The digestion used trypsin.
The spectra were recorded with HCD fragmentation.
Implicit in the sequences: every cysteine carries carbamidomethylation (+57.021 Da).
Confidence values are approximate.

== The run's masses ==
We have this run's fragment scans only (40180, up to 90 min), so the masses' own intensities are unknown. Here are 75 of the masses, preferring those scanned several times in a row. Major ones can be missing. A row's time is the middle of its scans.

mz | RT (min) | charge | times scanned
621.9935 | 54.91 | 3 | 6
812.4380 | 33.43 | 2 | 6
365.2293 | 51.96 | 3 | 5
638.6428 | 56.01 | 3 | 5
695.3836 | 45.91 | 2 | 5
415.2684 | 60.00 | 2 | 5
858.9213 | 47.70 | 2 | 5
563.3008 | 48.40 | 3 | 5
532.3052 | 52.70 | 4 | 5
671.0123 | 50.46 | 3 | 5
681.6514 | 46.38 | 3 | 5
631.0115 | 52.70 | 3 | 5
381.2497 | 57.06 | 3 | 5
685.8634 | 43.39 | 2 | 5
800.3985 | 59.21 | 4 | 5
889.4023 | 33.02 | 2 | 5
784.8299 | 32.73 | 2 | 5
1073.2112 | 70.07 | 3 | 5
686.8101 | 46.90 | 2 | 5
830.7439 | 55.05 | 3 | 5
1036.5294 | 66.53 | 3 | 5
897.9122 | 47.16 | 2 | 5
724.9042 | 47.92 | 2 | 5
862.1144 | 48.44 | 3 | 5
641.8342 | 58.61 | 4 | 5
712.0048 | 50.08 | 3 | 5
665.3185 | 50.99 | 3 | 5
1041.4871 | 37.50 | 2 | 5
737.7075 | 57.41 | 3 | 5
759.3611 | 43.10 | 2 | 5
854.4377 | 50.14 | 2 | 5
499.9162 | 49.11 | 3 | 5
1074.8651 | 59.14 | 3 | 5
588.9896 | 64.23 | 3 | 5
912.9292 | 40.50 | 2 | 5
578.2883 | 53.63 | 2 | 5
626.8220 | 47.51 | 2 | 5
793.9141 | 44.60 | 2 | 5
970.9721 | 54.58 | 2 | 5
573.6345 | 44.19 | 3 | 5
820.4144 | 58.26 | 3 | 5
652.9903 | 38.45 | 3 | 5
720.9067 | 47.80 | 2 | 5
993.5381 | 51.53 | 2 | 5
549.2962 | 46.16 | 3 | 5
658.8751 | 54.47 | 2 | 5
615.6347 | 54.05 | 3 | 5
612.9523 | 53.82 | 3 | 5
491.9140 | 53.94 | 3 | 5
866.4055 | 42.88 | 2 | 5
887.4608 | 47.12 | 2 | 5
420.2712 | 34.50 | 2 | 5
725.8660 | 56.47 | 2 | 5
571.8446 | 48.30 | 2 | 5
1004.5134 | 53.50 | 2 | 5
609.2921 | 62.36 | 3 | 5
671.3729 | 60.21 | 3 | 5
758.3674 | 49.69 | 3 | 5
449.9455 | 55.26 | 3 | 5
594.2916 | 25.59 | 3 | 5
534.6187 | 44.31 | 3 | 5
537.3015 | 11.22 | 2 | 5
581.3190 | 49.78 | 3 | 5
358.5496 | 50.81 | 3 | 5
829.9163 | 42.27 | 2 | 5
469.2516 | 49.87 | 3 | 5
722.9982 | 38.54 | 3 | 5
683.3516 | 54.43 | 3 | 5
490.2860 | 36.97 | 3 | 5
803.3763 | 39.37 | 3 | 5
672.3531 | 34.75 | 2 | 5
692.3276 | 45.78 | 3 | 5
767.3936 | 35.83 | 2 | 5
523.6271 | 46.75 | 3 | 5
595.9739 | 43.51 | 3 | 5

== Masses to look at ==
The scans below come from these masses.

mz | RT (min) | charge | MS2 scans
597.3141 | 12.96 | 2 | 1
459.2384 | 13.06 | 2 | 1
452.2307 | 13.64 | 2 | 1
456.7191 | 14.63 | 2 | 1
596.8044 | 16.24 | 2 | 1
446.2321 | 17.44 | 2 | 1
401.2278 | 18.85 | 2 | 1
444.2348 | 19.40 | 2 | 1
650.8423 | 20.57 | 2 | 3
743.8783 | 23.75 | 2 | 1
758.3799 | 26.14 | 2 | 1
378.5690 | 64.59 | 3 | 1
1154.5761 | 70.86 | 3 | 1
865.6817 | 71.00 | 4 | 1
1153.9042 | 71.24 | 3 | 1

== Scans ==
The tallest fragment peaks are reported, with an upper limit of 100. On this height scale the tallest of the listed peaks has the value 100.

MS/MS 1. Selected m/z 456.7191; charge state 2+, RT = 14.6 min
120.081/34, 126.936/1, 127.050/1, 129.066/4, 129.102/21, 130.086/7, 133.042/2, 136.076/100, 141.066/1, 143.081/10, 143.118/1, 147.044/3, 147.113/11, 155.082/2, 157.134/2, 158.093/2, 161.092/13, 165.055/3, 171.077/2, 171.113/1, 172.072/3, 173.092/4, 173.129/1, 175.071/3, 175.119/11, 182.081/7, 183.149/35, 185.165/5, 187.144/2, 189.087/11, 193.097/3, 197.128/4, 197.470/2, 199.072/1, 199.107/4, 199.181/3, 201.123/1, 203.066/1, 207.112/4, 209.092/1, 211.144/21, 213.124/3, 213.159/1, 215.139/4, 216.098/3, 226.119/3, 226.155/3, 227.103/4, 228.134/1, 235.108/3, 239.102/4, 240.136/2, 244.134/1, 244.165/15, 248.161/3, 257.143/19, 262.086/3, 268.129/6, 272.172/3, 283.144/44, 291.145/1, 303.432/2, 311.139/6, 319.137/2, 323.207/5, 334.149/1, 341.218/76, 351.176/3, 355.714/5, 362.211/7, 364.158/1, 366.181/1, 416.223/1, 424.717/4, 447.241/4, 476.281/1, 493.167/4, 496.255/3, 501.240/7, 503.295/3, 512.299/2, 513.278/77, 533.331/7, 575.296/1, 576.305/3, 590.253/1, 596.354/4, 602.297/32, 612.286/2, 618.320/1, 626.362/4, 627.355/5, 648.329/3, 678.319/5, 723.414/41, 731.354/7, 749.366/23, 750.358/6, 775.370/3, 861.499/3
Possible peptides:
1. YFTCPPK (secure, 99%)
Peak labels: 120.081: imm(F), 129.102: y1-H2O, 130.086: y1-NH3, 133.042: imm(C(cam)), 136.076: imm(Y), 147.113: y1, 226.155: y2-H2O, 244.165: y2, 262.086: int TC, 283.144: a2, 311.139: b2, 323.207: y3-H2O, 341.218: y3, 366.181: y6-H2O²⁺, 602.297: y5, 731.354: y6-H2O, 749.366: y6

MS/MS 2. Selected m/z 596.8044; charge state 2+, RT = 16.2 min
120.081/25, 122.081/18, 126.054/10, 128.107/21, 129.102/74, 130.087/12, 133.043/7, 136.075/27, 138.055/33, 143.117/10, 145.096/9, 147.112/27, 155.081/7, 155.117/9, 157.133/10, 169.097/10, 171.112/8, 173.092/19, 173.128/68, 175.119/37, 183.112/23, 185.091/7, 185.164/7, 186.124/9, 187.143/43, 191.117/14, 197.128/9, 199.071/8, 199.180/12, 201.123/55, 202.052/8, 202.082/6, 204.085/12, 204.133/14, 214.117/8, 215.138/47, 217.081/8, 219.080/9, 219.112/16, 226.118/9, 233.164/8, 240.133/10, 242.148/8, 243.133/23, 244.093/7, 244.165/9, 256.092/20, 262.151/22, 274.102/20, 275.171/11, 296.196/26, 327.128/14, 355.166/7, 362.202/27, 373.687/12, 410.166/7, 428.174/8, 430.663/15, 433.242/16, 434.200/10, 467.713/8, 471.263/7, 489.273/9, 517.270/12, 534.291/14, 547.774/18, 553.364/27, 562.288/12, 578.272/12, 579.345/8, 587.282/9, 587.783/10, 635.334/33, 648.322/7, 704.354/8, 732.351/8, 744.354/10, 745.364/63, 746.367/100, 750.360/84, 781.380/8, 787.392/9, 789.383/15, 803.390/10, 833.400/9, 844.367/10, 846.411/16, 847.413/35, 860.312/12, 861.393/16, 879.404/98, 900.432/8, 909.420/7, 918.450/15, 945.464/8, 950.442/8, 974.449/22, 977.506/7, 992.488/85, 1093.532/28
Possible peptides:
1. VTLEDTTASAGK (secure, 99%)
Peak labels: 129.102: y1-H2O, 130.087: y1-NH3, 147.112: y1, 173.128: a2, 183.112: b2-H2O, 186.124: y2-H2O, 201.123: b2, 204.133: y2, 275.171: y3, 296.196: b3-H2O, 362.202: y4, 433.242: y5, 534.291: y6, 635.334: y7, 732.351: y8-H2O, 750.360: y8, 861.393: y9-H2O, 879.404: y9, 900.432: b9-H2O, 992.488: y10, 1093.532: y11

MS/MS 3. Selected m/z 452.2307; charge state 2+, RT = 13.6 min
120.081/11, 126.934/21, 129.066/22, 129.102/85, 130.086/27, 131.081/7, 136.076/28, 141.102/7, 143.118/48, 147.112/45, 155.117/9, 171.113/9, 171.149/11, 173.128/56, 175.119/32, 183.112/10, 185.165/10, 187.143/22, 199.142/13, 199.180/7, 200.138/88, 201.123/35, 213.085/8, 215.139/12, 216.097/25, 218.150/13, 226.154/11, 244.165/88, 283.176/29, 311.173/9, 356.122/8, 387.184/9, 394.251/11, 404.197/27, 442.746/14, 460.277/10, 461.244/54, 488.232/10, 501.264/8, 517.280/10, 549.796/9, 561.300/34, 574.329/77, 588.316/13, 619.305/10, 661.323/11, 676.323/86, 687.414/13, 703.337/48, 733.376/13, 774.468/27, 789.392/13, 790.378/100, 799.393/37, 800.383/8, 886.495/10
Possible peptides:
1. ISDAICPK (probable, 90%)
Peak labels: 129.102: y1-H2O, 130.086: y1-NH3, 147.112: y1, 173.128: a2, 183.112: b2-H2O, 201.123: b2, 226.154: y2-H2O, 244.165: y2, 387.184: b4, 404.197: y3, 517.280: y4, 588.316: y5, 703.337: y6, 790.378: y7

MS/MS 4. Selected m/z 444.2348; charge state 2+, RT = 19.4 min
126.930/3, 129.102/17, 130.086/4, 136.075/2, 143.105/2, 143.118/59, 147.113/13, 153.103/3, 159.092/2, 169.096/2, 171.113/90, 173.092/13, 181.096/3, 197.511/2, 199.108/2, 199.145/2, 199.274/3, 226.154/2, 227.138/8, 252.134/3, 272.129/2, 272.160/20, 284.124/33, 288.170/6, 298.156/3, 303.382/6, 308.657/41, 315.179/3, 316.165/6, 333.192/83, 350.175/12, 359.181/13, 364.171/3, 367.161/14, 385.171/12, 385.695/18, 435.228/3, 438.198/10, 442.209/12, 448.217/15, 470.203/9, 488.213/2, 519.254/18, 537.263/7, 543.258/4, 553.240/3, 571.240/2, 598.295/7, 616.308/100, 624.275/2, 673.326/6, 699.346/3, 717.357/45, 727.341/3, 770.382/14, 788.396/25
Possible peptides:
1. VATPADWK (secure, 99%)
Peak labels: 129.102: y1-H2O, 130.086: y1-NH3, 143.118: a2, 147.113: y1, 153.103: b2-H2O, 159.092: imm(W), 169.096: int PA, 171.113: b2, 173.092: int AT, 181.096: int TP-H2O, 199.108: int TP, 272.160: b3, 284.124: int PAD, 308.657: y5²⁺, 315.179: y2-H2O, 316.165: y2-NH3, 333.192: y2, 350.175: y6-H2O²⁺, 359.181: y6²⁺, 385.171: int TPAD, 385.695: y7-H2O²⁺, 435.228: prec-H2O²⁺, 448.217: y3, 470.203: int PADW, 519.254: y4, 537.263: b6-H2O, 598.295: y5-H2O, 616.308: y5, 699.346: y6-H2O, 717.357: y6, 770.382: y7-H2O, 788.396: y7

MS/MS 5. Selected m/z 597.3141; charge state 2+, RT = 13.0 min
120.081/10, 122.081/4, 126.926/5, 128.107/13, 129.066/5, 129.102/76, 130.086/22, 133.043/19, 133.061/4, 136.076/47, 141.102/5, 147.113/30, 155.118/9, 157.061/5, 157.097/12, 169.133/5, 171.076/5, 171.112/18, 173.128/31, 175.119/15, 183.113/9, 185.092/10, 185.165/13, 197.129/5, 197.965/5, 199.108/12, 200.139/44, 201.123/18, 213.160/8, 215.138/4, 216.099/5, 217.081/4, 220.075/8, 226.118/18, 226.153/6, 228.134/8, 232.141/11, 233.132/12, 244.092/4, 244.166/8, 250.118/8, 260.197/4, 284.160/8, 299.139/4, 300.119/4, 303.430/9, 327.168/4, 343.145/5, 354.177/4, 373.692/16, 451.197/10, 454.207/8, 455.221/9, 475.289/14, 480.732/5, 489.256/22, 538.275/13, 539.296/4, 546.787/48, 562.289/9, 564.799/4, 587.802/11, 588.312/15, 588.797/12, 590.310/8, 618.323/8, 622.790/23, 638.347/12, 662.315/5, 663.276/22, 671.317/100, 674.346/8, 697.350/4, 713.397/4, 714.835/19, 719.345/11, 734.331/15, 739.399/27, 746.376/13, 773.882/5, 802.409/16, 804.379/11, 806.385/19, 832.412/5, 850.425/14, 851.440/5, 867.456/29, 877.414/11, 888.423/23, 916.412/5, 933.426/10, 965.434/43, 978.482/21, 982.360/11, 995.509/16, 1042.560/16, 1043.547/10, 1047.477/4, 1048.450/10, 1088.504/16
Possible peptides:
1. TPQQTYTNLK (secure, 99%)
Peak labels: 129.102: y1-H2O, 130.086: y1-NH3, 136.076: imm(Y), 147.113: y1, 171.112: a2, 199.108: b2, 260.197: y2, 327.168: b3, 354.177: int PQQ, 455.221: b4, 475.289: y4, 489.256: y8-H2O²⁺, 538.275: y9-NH3²⁺, 546.787: y9²⁺, 588.312: prec-H2O²⁺, 588.797: prec-NH3²⁺, 638.347: y5, 719.345: b6, 739.399: y6, 850.425: y7-NH3, 867.456: y7, 916.412: b8-H2O, 978.482: y8-NH3, 995.509: y8
Looks chimeric with: VTCSPPVCPKPDCSGK/3 at m/z 596.94, with 201.123: b2, 451.197: y4, 663.276: y6, 888.423: y8, 1048.450: y9

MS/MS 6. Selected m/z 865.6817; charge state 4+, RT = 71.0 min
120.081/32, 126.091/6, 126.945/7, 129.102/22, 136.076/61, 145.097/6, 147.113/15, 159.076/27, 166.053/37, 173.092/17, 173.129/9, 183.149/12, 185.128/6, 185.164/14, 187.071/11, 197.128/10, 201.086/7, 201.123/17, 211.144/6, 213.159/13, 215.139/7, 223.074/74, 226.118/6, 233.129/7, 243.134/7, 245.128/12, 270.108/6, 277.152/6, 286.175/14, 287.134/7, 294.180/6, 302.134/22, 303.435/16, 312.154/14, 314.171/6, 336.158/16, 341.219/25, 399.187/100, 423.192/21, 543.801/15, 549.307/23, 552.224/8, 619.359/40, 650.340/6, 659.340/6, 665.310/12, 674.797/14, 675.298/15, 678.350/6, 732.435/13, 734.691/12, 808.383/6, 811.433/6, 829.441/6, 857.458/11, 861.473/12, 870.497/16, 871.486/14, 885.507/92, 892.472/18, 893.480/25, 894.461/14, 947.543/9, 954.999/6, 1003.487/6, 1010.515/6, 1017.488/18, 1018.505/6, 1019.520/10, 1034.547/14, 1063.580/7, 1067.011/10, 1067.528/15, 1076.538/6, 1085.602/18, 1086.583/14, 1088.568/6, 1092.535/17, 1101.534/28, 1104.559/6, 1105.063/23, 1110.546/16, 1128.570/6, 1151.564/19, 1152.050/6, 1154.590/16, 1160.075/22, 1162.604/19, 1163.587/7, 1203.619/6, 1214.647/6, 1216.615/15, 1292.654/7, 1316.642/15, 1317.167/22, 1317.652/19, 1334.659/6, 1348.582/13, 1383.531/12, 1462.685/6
Possible peptides:
1. TAIVIAHCPEGGQQGNTNKGVSVIAEYLESLGM[+15.9949] (secure, 99%)
Peak labels: 136.076: imm(Y), 145.097: a2, 159.076: y2-CH4SO, 166.053: y1, 173.092: b2, 223.074: y2, 286.175: b3, 314.171: int IAE, 336.158: y3, 423.192: y4, 552.224: y5, 665.310: y6, 808.383: b16-H2O²⁺, 1017.488: b20²⁺, 1067.011: b21²⁺, 1092.535: b10, 1101.534: b22-H2O²⁺, 1110.546: b22²⁺, 1151.564: b23-NH3²⁺, 1160.075: b23²⁺, 1216.615: b24²⁺, 1316.642: b26²⁺, 1334.659: b13, 1462.685: b14

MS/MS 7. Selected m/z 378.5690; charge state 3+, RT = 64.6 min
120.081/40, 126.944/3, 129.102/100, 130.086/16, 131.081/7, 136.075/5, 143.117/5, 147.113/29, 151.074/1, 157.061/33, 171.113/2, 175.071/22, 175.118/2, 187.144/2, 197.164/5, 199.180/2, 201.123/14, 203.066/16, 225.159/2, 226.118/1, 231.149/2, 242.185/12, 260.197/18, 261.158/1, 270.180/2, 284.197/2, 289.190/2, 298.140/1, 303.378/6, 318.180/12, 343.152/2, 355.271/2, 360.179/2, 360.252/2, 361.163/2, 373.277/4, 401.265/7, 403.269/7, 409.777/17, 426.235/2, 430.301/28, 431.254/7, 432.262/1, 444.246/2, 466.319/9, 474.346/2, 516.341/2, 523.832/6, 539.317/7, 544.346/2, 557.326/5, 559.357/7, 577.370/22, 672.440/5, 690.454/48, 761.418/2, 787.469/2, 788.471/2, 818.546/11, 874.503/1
Possible peptides:
1. SDLKLFGLIK (secure, 99%)
Peak labels: 120.081: imm(F), 129.102: y1-H2O, 130.086: y1-NH3, 143.117: int GL-CO, 147.113: y1, 171.113: int GL, 175.071: a2, 187.144: y3²⁺, 203.066: b2, 242.185: y2-H2O, 260.197: y2, 261.158: int LF, 284.197: int GLI, 289.190: y5²⁺, 298.140: b3-H2O, 318.180: int LFG, 355.271: y3-H2O, 373.277: y3, 401.265: y7-NH3²⁺, 409.777: y7²⁺, 426.235: b4-H2O, 430.301: y4, 444.246: b4, 466.319: y8²⁺, 523.832: y9²⁺, 539.317: b5-H2O, 557.326: b5, 577.370: y5, 690.454: y6, 761.418: b7, 818.546: y7, 874.503: b8

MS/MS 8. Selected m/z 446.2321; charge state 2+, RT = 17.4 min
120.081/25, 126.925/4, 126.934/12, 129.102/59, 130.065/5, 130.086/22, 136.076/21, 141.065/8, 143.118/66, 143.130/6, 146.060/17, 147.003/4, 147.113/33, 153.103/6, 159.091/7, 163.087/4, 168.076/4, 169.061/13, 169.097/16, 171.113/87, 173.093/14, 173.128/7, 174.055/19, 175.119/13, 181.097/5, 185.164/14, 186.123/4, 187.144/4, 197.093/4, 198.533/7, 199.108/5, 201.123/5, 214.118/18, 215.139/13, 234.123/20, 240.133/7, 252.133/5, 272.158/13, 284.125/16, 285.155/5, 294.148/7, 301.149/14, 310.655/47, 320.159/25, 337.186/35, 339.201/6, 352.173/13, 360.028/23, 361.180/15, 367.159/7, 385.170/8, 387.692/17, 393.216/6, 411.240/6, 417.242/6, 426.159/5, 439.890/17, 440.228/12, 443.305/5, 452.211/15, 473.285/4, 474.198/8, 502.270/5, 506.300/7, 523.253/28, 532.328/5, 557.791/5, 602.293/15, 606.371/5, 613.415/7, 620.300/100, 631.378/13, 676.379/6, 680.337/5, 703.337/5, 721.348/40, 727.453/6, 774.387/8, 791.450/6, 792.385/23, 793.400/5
Against scan 4, the neutral mass is about 3.99 Da heavier. Shared peaks include scan 4's b2, b3 and y1. Shifted by that mass, divided by the ion's charge: that scan's y2 to 337.186, y3 to 452.211, y4 to 523.253, y5 to 620.300, y5²⁺ to 310.655.
Possible peptides:
1. VATPADW[+3.9949]K (probable, 90%)
Peak labels: 129.102: y1-H2O, 130.086: y1-NH3, 143.118: a2, 147.113: y1, 153.103: b2-H2O, 159.091: imm(W), 169.097: int PA, 171.113: b2, 173.093: int AT, 181.097: int TP-H2O, 199.108: int TP, 272.158: b3, 284.125: int PAD, 310.655: y5²⁺, 320.159: y2-NH3, 337.186: y2, 352.173: y6-H2O²⁺, 361.180: y6²⁺, 385.170: int TPAD, 387.692: y7-H2O²⁺, 452.211: y3, 474.198: int PADW[+3.9949], 523.253: y4, 602.293: y5-H2O, 620.300: y5, 703.337: y6-H2O, 721.348: y6, 774.387: y7-H2O, 792.385: y7

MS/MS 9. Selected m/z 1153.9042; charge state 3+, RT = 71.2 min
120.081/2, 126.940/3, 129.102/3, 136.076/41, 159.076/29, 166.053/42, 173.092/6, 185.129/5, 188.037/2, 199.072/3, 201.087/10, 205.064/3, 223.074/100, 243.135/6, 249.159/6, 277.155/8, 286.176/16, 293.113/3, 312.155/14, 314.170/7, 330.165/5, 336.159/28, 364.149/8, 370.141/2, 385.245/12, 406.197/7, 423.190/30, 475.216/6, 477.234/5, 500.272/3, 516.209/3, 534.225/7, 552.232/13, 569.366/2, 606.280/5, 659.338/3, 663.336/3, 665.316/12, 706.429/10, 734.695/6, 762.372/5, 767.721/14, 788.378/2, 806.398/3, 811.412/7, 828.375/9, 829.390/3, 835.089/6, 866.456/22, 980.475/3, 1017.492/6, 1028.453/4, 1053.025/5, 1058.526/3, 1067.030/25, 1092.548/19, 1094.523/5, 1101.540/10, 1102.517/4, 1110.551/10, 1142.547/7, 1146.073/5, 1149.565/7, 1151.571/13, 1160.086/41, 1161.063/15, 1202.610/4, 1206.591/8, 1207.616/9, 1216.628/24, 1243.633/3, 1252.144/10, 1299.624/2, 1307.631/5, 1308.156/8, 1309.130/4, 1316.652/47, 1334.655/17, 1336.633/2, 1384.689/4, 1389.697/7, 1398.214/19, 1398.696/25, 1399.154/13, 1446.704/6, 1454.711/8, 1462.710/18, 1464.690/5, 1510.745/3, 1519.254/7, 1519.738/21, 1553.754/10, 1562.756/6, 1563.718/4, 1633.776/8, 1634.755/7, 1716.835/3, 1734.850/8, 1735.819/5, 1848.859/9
Same neutral mass as scan 6, at another charge and at about the same time. The peaks in common include scan 6's b24²⁺, b26²⁺, y1, y2, y3, y4, y5 and y6.
Possible peptides:
1. TAIVIAHCPEGGQQGNTNKGVSVIAEYLESLGM[+15.9949] (secure, 99%)
Peak labels: 136.076: imm(Y), 159.076: y2-CH4SO, 166.053: y1, 173.092: b2, 185.129: int AI, 201.087: int AE, 205.064: y2-H2O, 223.074: y2, 243.135: int LE, 249.159: int YL-CO, 277.155: int YL, 286.176: b3, 293.113: int EY, 312.155: int LES-H2O, 314.170: int IAE, 330.165: int LES, 336.159: y3, 364.149: int AEY, 385.245: b4, 406.197: int EYL, 423.190: y4, 477.234: int IAEY, 534.225: y5-H2O, 552.232: y5, 569.366: b6, 665.316: y6, 706.429: b7, 828.375: y7, 866.456: b8, 980.475: b19-NH3²⁺, 1017.492: b20²⁺, 1028.453: y9, 1058.526: b21-NH3²⁺, 1067.030: b21²⁺, 1092.548: b10, 1101.540: b22-H2O²⁺, 1110.551: b22²⁺, 1149.565: b11, 1151.571: b23-NH3²⁺, 1160.086: b23²⁺, 1206.591: b12, 1207.616: b24-H2O²⁺, 1216.628: b24²⁺, 1243.633: b25-NH3²⁺, 1252.144: b25²⁺, 1308.156: b26-NH3²⁺, 1316.652: b26²⁺, 1334.655: b13, 1389.697: b27-NH3²⁺, 1462.710: b14, 1510.745: b29-NH3²⁺, 1519.254: b29²⁺, 1519.738: b15, 1553.754: b30-H2O²⁺, 1562.756: b30²⁺, 1633.776: b16, 1716.835: b17-H2O, 1848.859: b18

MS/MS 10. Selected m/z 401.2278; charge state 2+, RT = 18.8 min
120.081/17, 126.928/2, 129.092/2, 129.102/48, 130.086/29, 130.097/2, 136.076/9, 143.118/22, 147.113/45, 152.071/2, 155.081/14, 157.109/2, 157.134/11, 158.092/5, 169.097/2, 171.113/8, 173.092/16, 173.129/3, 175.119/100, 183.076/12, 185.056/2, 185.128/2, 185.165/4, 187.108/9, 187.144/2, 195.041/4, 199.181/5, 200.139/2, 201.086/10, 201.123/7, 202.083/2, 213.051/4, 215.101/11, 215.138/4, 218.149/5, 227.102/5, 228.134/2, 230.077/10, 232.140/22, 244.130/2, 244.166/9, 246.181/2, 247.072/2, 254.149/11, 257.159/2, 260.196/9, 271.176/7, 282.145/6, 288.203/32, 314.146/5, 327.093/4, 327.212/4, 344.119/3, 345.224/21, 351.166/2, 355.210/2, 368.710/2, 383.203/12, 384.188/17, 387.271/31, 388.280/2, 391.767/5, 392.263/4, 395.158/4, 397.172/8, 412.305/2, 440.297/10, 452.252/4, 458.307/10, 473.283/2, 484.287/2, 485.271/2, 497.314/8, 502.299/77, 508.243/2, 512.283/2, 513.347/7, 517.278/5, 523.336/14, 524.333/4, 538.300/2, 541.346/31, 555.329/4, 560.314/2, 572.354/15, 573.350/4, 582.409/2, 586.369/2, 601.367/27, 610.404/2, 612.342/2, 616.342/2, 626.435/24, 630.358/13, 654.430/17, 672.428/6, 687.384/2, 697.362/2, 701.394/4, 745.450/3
Possible peptides: no reliable match

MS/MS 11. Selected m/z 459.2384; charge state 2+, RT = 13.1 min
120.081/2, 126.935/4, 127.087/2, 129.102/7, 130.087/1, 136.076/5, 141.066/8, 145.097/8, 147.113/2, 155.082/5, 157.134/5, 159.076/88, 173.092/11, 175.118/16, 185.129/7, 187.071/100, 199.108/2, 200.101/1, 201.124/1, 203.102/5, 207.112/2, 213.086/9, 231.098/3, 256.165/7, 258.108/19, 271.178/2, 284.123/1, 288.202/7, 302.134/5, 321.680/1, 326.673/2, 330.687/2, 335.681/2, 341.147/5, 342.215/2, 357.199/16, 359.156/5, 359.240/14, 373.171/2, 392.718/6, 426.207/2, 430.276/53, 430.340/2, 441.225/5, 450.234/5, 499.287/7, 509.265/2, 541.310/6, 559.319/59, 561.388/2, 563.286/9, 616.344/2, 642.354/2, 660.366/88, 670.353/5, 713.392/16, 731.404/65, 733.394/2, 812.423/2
Possible peptides:
1. DAATEAAIR (secure, 99%)
Peak labels: 145.097: int AT-CO, 155.082: int AT-H2O, 157.134: int AI-CO, 159.076: a2, 173.092: int AT, 175.118: y1, 185.129: int AI, 187.071: b2, 203.102: int TE-CO, 213.086: int TE-H2O, 231.098: int TE, 256.165: int AAI, 258.108: b3, 271.178: y2-NH3, 284.123: int ATE-H2O, 288.202: y2, 302.134: int ATE, 321.680: y6-H2O²⁺, 330.687: y6²⁺, 341.147: b4-H2O, 342.215: y3-NH3, 357.199: y7-H2O²⁺, 359.156: b4, 359.240: y3, 373.171: int AATE, 392.718: y8-H2O²⁺, 430.276: y4, 450.234: prec-H2O²⁺, 541.310: y5-H2O, 559.319: y5, 642.354: y6-H2O, 660.366: y6, 713.392: y7-H2O, 731.404: y7

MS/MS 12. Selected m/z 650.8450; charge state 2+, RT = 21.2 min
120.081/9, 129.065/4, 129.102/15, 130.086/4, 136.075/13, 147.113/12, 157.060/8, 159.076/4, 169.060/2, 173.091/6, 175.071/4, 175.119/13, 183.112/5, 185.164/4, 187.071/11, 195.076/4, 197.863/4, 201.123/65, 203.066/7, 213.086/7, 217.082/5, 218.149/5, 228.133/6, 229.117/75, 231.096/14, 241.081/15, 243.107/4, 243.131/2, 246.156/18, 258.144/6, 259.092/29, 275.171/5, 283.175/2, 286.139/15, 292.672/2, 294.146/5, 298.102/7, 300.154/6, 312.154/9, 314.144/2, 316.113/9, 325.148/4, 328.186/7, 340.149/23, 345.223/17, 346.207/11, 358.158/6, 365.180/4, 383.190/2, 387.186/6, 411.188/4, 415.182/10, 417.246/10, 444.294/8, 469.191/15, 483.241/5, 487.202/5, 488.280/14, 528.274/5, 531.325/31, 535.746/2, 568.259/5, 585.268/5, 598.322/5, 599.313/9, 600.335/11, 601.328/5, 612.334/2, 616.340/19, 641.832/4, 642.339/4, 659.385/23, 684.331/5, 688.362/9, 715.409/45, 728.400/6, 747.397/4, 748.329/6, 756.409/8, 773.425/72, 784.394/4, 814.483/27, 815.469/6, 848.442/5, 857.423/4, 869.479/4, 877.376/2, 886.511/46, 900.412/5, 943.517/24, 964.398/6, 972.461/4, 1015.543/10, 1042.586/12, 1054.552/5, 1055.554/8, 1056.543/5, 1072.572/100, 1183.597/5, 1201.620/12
Possible peptides:
1. VEGELNQSVVAR (secure, 99%)
Peak labels: 159.076: int EG-CO, 169.060: int EG-H2O, 175.119: y1, 187.071: int EG, 201.123: a2, 228.133: int LN, 229.117: b2, 243.107: int NQ, 243.131: int EL, 246.156: y2, 258.144: a3, 286.139: b3, 298.102: int EGE-H2O, 300.154: int GEL, 316.113: int EGE, 345.223: y3, 387.186: a4, 415.182: b4, 444.294: y4, 531.325: y5, 641.832: prec-H2O²⁺, 642.339: prec-NH3²⁺, 659.385: y6, 756.409: y7-NH3, 773.425: y7, 869.479: y8-NH3, 886.511: y8, 1015.543: y9, 1054.552: y10-H2O, 1072.572: y10, 1183.597: y11-H2O, 1201.620: y11

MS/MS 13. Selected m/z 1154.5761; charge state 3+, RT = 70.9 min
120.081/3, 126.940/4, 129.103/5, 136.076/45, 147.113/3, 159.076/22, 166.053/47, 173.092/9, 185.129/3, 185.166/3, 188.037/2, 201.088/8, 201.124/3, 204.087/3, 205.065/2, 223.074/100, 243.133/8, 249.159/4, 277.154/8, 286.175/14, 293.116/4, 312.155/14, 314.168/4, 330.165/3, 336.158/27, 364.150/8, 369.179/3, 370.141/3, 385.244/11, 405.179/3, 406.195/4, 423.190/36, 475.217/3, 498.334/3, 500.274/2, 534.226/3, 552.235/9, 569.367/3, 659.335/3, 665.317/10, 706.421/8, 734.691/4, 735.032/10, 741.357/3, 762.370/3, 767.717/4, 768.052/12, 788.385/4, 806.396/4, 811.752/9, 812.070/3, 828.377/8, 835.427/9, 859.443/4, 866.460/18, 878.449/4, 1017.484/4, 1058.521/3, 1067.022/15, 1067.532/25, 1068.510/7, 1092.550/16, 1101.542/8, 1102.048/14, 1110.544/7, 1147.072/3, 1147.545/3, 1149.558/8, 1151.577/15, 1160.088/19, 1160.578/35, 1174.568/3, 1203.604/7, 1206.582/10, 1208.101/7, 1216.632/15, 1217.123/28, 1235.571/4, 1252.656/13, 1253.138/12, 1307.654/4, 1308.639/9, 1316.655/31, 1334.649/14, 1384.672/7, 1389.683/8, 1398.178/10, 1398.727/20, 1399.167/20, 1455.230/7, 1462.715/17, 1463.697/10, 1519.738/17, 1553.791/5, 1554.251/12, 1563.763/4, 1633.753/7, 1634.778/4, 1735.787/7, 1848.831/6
Possible peptides:
1. TAIVIAHCPEGGQQGNTNKGVSVIAEYLESLGM[+15.9949] with an M+2 precursor (secure, 99%)
Peak labels: 136.076: imm(Y), 159.076: y2-CH4SO, 166.053: y1, 173.092: b2, 185.129: int AI, 201.088: int AE, 201.124: int SL, 205.065: y2-H2O, 223.074: y2, 243.133: int LE, 249.159: int YL-CO, 277.154: int YL, 286.175: b3, 293.116: int EY, 312.155: int LES-H2O, 314.168: int IAE, 330.165: int LES, 336.158: y3, 364.150: int AEY, 385.244: b4, 405.179: y4-H2O, 406.195: int EYL, 423.190: y4, 498.334: b5, 534.226: y5-H2O, 552.235: y5, 569.367: b6, 665.317: y6, 706.421: b7, 828.377: y7, 866.460: b8, 1017.484: b20²⁺, 1058.521: b21-NH3²⁺, 1067.022: b21²⁺, 1067.532: b21²⁺ iso1, 1092.550: b10, 1101.542: b22-H2O²⁺, 1102.048: b22-NH3²⁺, 1110.544: b22²⁺, 1147.072: y22-H2O²⁺, 1147.545: y22-NH3²⁺, 1149.558: b11, 1151.577: b23-NH3²⁺, 1160.088: b23²⁺, 1206.582: b12, 1208.101: b24-NH3²⁺, 1216.632: b24²⁺, 1217.123: b24²⁺ iso1, 1307.654: b26-H2O²⁺, 1316.655: b26²⁺, 1334.649: b13, 1389.683: b27-NH3²⁺, 1398.178: b27²⁺, 1462.715: b14, 1519.738: b15, 1553.791: b30-H2O²⁺, 1554.251: b30-NH3²⁺, 1633.753: b16, 1848.831: b18

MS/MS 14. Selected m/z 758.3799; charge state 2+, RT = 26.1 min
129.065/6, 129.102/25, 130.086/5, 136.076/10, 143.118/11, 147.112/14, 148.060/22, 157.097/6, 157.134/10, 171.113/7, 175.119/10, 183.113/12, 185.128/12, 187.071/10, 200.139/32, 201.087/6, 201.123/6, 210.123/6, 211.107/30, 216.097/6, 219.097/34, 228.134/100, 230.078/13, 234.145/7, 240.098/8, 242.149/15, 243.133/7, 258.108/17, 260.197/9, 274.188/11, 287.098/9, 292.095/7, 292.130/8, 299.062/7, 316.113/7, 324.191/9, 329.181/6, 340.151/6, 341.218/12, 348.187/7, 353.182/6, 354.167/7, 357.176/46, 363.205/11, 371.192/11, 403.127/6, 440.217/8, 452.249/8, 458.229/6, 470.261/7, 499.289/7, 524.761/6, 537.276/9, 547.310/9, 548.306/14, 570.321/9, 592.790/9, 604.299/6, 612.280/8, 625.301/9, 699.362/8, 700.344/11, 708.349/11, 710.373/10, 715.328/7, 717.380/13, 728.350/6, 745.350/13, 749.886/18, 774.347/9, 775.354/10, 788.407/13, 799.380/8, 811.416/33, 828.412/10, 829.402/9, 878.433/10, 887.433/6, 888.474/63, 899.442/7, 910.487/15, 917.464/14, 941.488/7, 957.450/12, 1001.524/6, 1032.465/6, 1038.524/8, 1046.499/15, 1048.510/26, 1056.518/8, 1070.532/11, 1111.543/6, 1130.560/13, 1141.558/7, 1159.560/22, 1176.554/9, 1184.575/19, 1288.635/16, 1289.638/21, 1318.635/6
Possible peptides:
1. VQELEEAKEQIAE (secure, 99%)
Peak labels: 148.060: y1, 200.139: a2, 201.087: y2-H2O, 210.123: b2-H2O, 211.107: b2-NH3, 219.097: y2, 228.134: b2, 329.181: a3, 340.151: b3-NH3, 353.182: int QEL-H2O, 357.176: b3, 371.192: int QEL, 452.249: b4-H2O, 470.261: b4, 499.289: int KEQI, 592.790: b10²⁺, 699.362: y6-H2O, 700.344: y6-NH3, 717.380: y6, 728.350: b6, 788.407: y7, 799.380: b7, 899.442: y8-H2O, 917.464: y8, 1046.499: y9, 1056.518: b9, 1141.558: y10-H2O, 1184.575: b10, 1288.635: y11, 1289.638: y11 iso1

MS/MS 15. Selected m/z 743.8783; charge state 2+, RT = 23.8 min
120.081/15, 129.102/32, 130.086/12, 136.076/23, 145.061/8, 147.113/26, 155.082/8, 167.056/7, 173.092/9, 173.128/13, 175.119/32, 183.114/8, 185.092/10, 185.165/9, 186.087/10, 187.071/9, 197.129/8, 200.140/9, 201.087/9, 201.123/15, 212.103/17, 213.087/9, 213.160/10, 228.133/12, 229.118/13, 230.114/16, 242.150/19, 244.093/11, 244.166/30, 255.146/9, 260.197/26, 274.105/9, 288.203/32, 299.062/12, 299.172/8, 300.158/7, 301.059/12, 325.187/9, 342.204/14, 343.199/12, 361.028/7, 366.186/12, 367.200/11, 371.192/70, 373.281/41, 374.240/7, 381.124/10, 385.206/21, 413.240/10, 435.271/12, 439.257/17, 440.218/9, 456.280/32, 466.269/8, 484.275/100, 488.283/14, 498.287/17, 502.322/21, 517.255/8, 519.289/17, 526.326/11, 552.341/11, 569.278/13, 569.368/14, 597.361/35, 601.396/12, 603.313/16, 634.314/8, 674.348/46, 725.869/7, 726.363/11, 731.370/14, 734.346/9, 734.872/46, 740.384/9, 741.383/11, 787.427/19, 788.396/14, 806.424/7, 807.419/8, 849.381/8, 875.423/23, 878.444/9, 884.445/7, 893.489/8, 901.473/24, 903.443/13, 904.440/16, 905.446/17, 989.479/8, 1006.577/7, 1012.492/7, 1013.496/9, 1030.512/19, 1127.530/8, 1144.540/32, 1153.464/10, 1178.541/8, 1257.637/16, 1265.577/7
Possible peptides:
1. QTLNENIADNGGIK (secure, 98%)
Peak labels: 129.102: y1-H2O, 130.086: y1-NH3, 147.113: y1, 212.103: b2-H2O, 213.087: b2-NH3, 228.133: int GGI, 230.114: b2, 260.197: y2, 299.172: int NIA, 300.158: int IAD, 325.187: b3-H2O, 343.199: b3, 374.240: y4, 440.218: b4-NH3, 488.283: y5, 603.313: y6, 674.348: y7, 734.872: prec-H2O²⁺, 787.427: y8, 884.445: b8, 901.473: y9, 1012.492: y10-H2O, 1013.496: y10-NH3, 1030.512: y10, 1127.530: y11-NH3, 1257.637: y12

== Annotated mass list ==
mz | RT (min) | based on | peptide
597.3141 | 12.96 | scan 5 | TPQQTYTNLK
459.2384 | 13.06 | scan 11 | DAATEAAIR
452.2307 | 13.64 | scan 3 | ISDAICPK
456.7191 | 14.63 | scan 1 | YFTCPPK
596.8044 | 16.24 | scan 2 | VTLEDTTASAGK
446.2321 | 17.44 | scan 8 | VATPADW[+3.9949]K
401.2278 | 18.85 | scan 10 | unknown
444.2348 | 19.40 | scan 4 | VATPADWK
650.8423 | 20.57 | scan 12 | VEGELNQSVVAR
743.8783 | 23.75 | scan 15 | QTLNENIADNGGIK
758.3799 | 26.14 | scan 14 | VQELEEAKEQIAE
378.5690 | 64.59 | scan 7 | SDLKLFGLIK
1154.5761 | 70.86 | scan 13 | TAIVIAHCPEGGQQGNTNKGVSVIAEYLESLGM[+15.9949] with an M+2 precursor
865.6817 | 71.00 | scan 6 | TAIVIAHCPEGGQQGNTNKGVSVIAEYLESLGM[+15.9949]
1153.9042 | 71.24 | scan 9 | TAIVIAHCPEGGQQGNTNKGVSVIAEYLESLGM[+15.9949]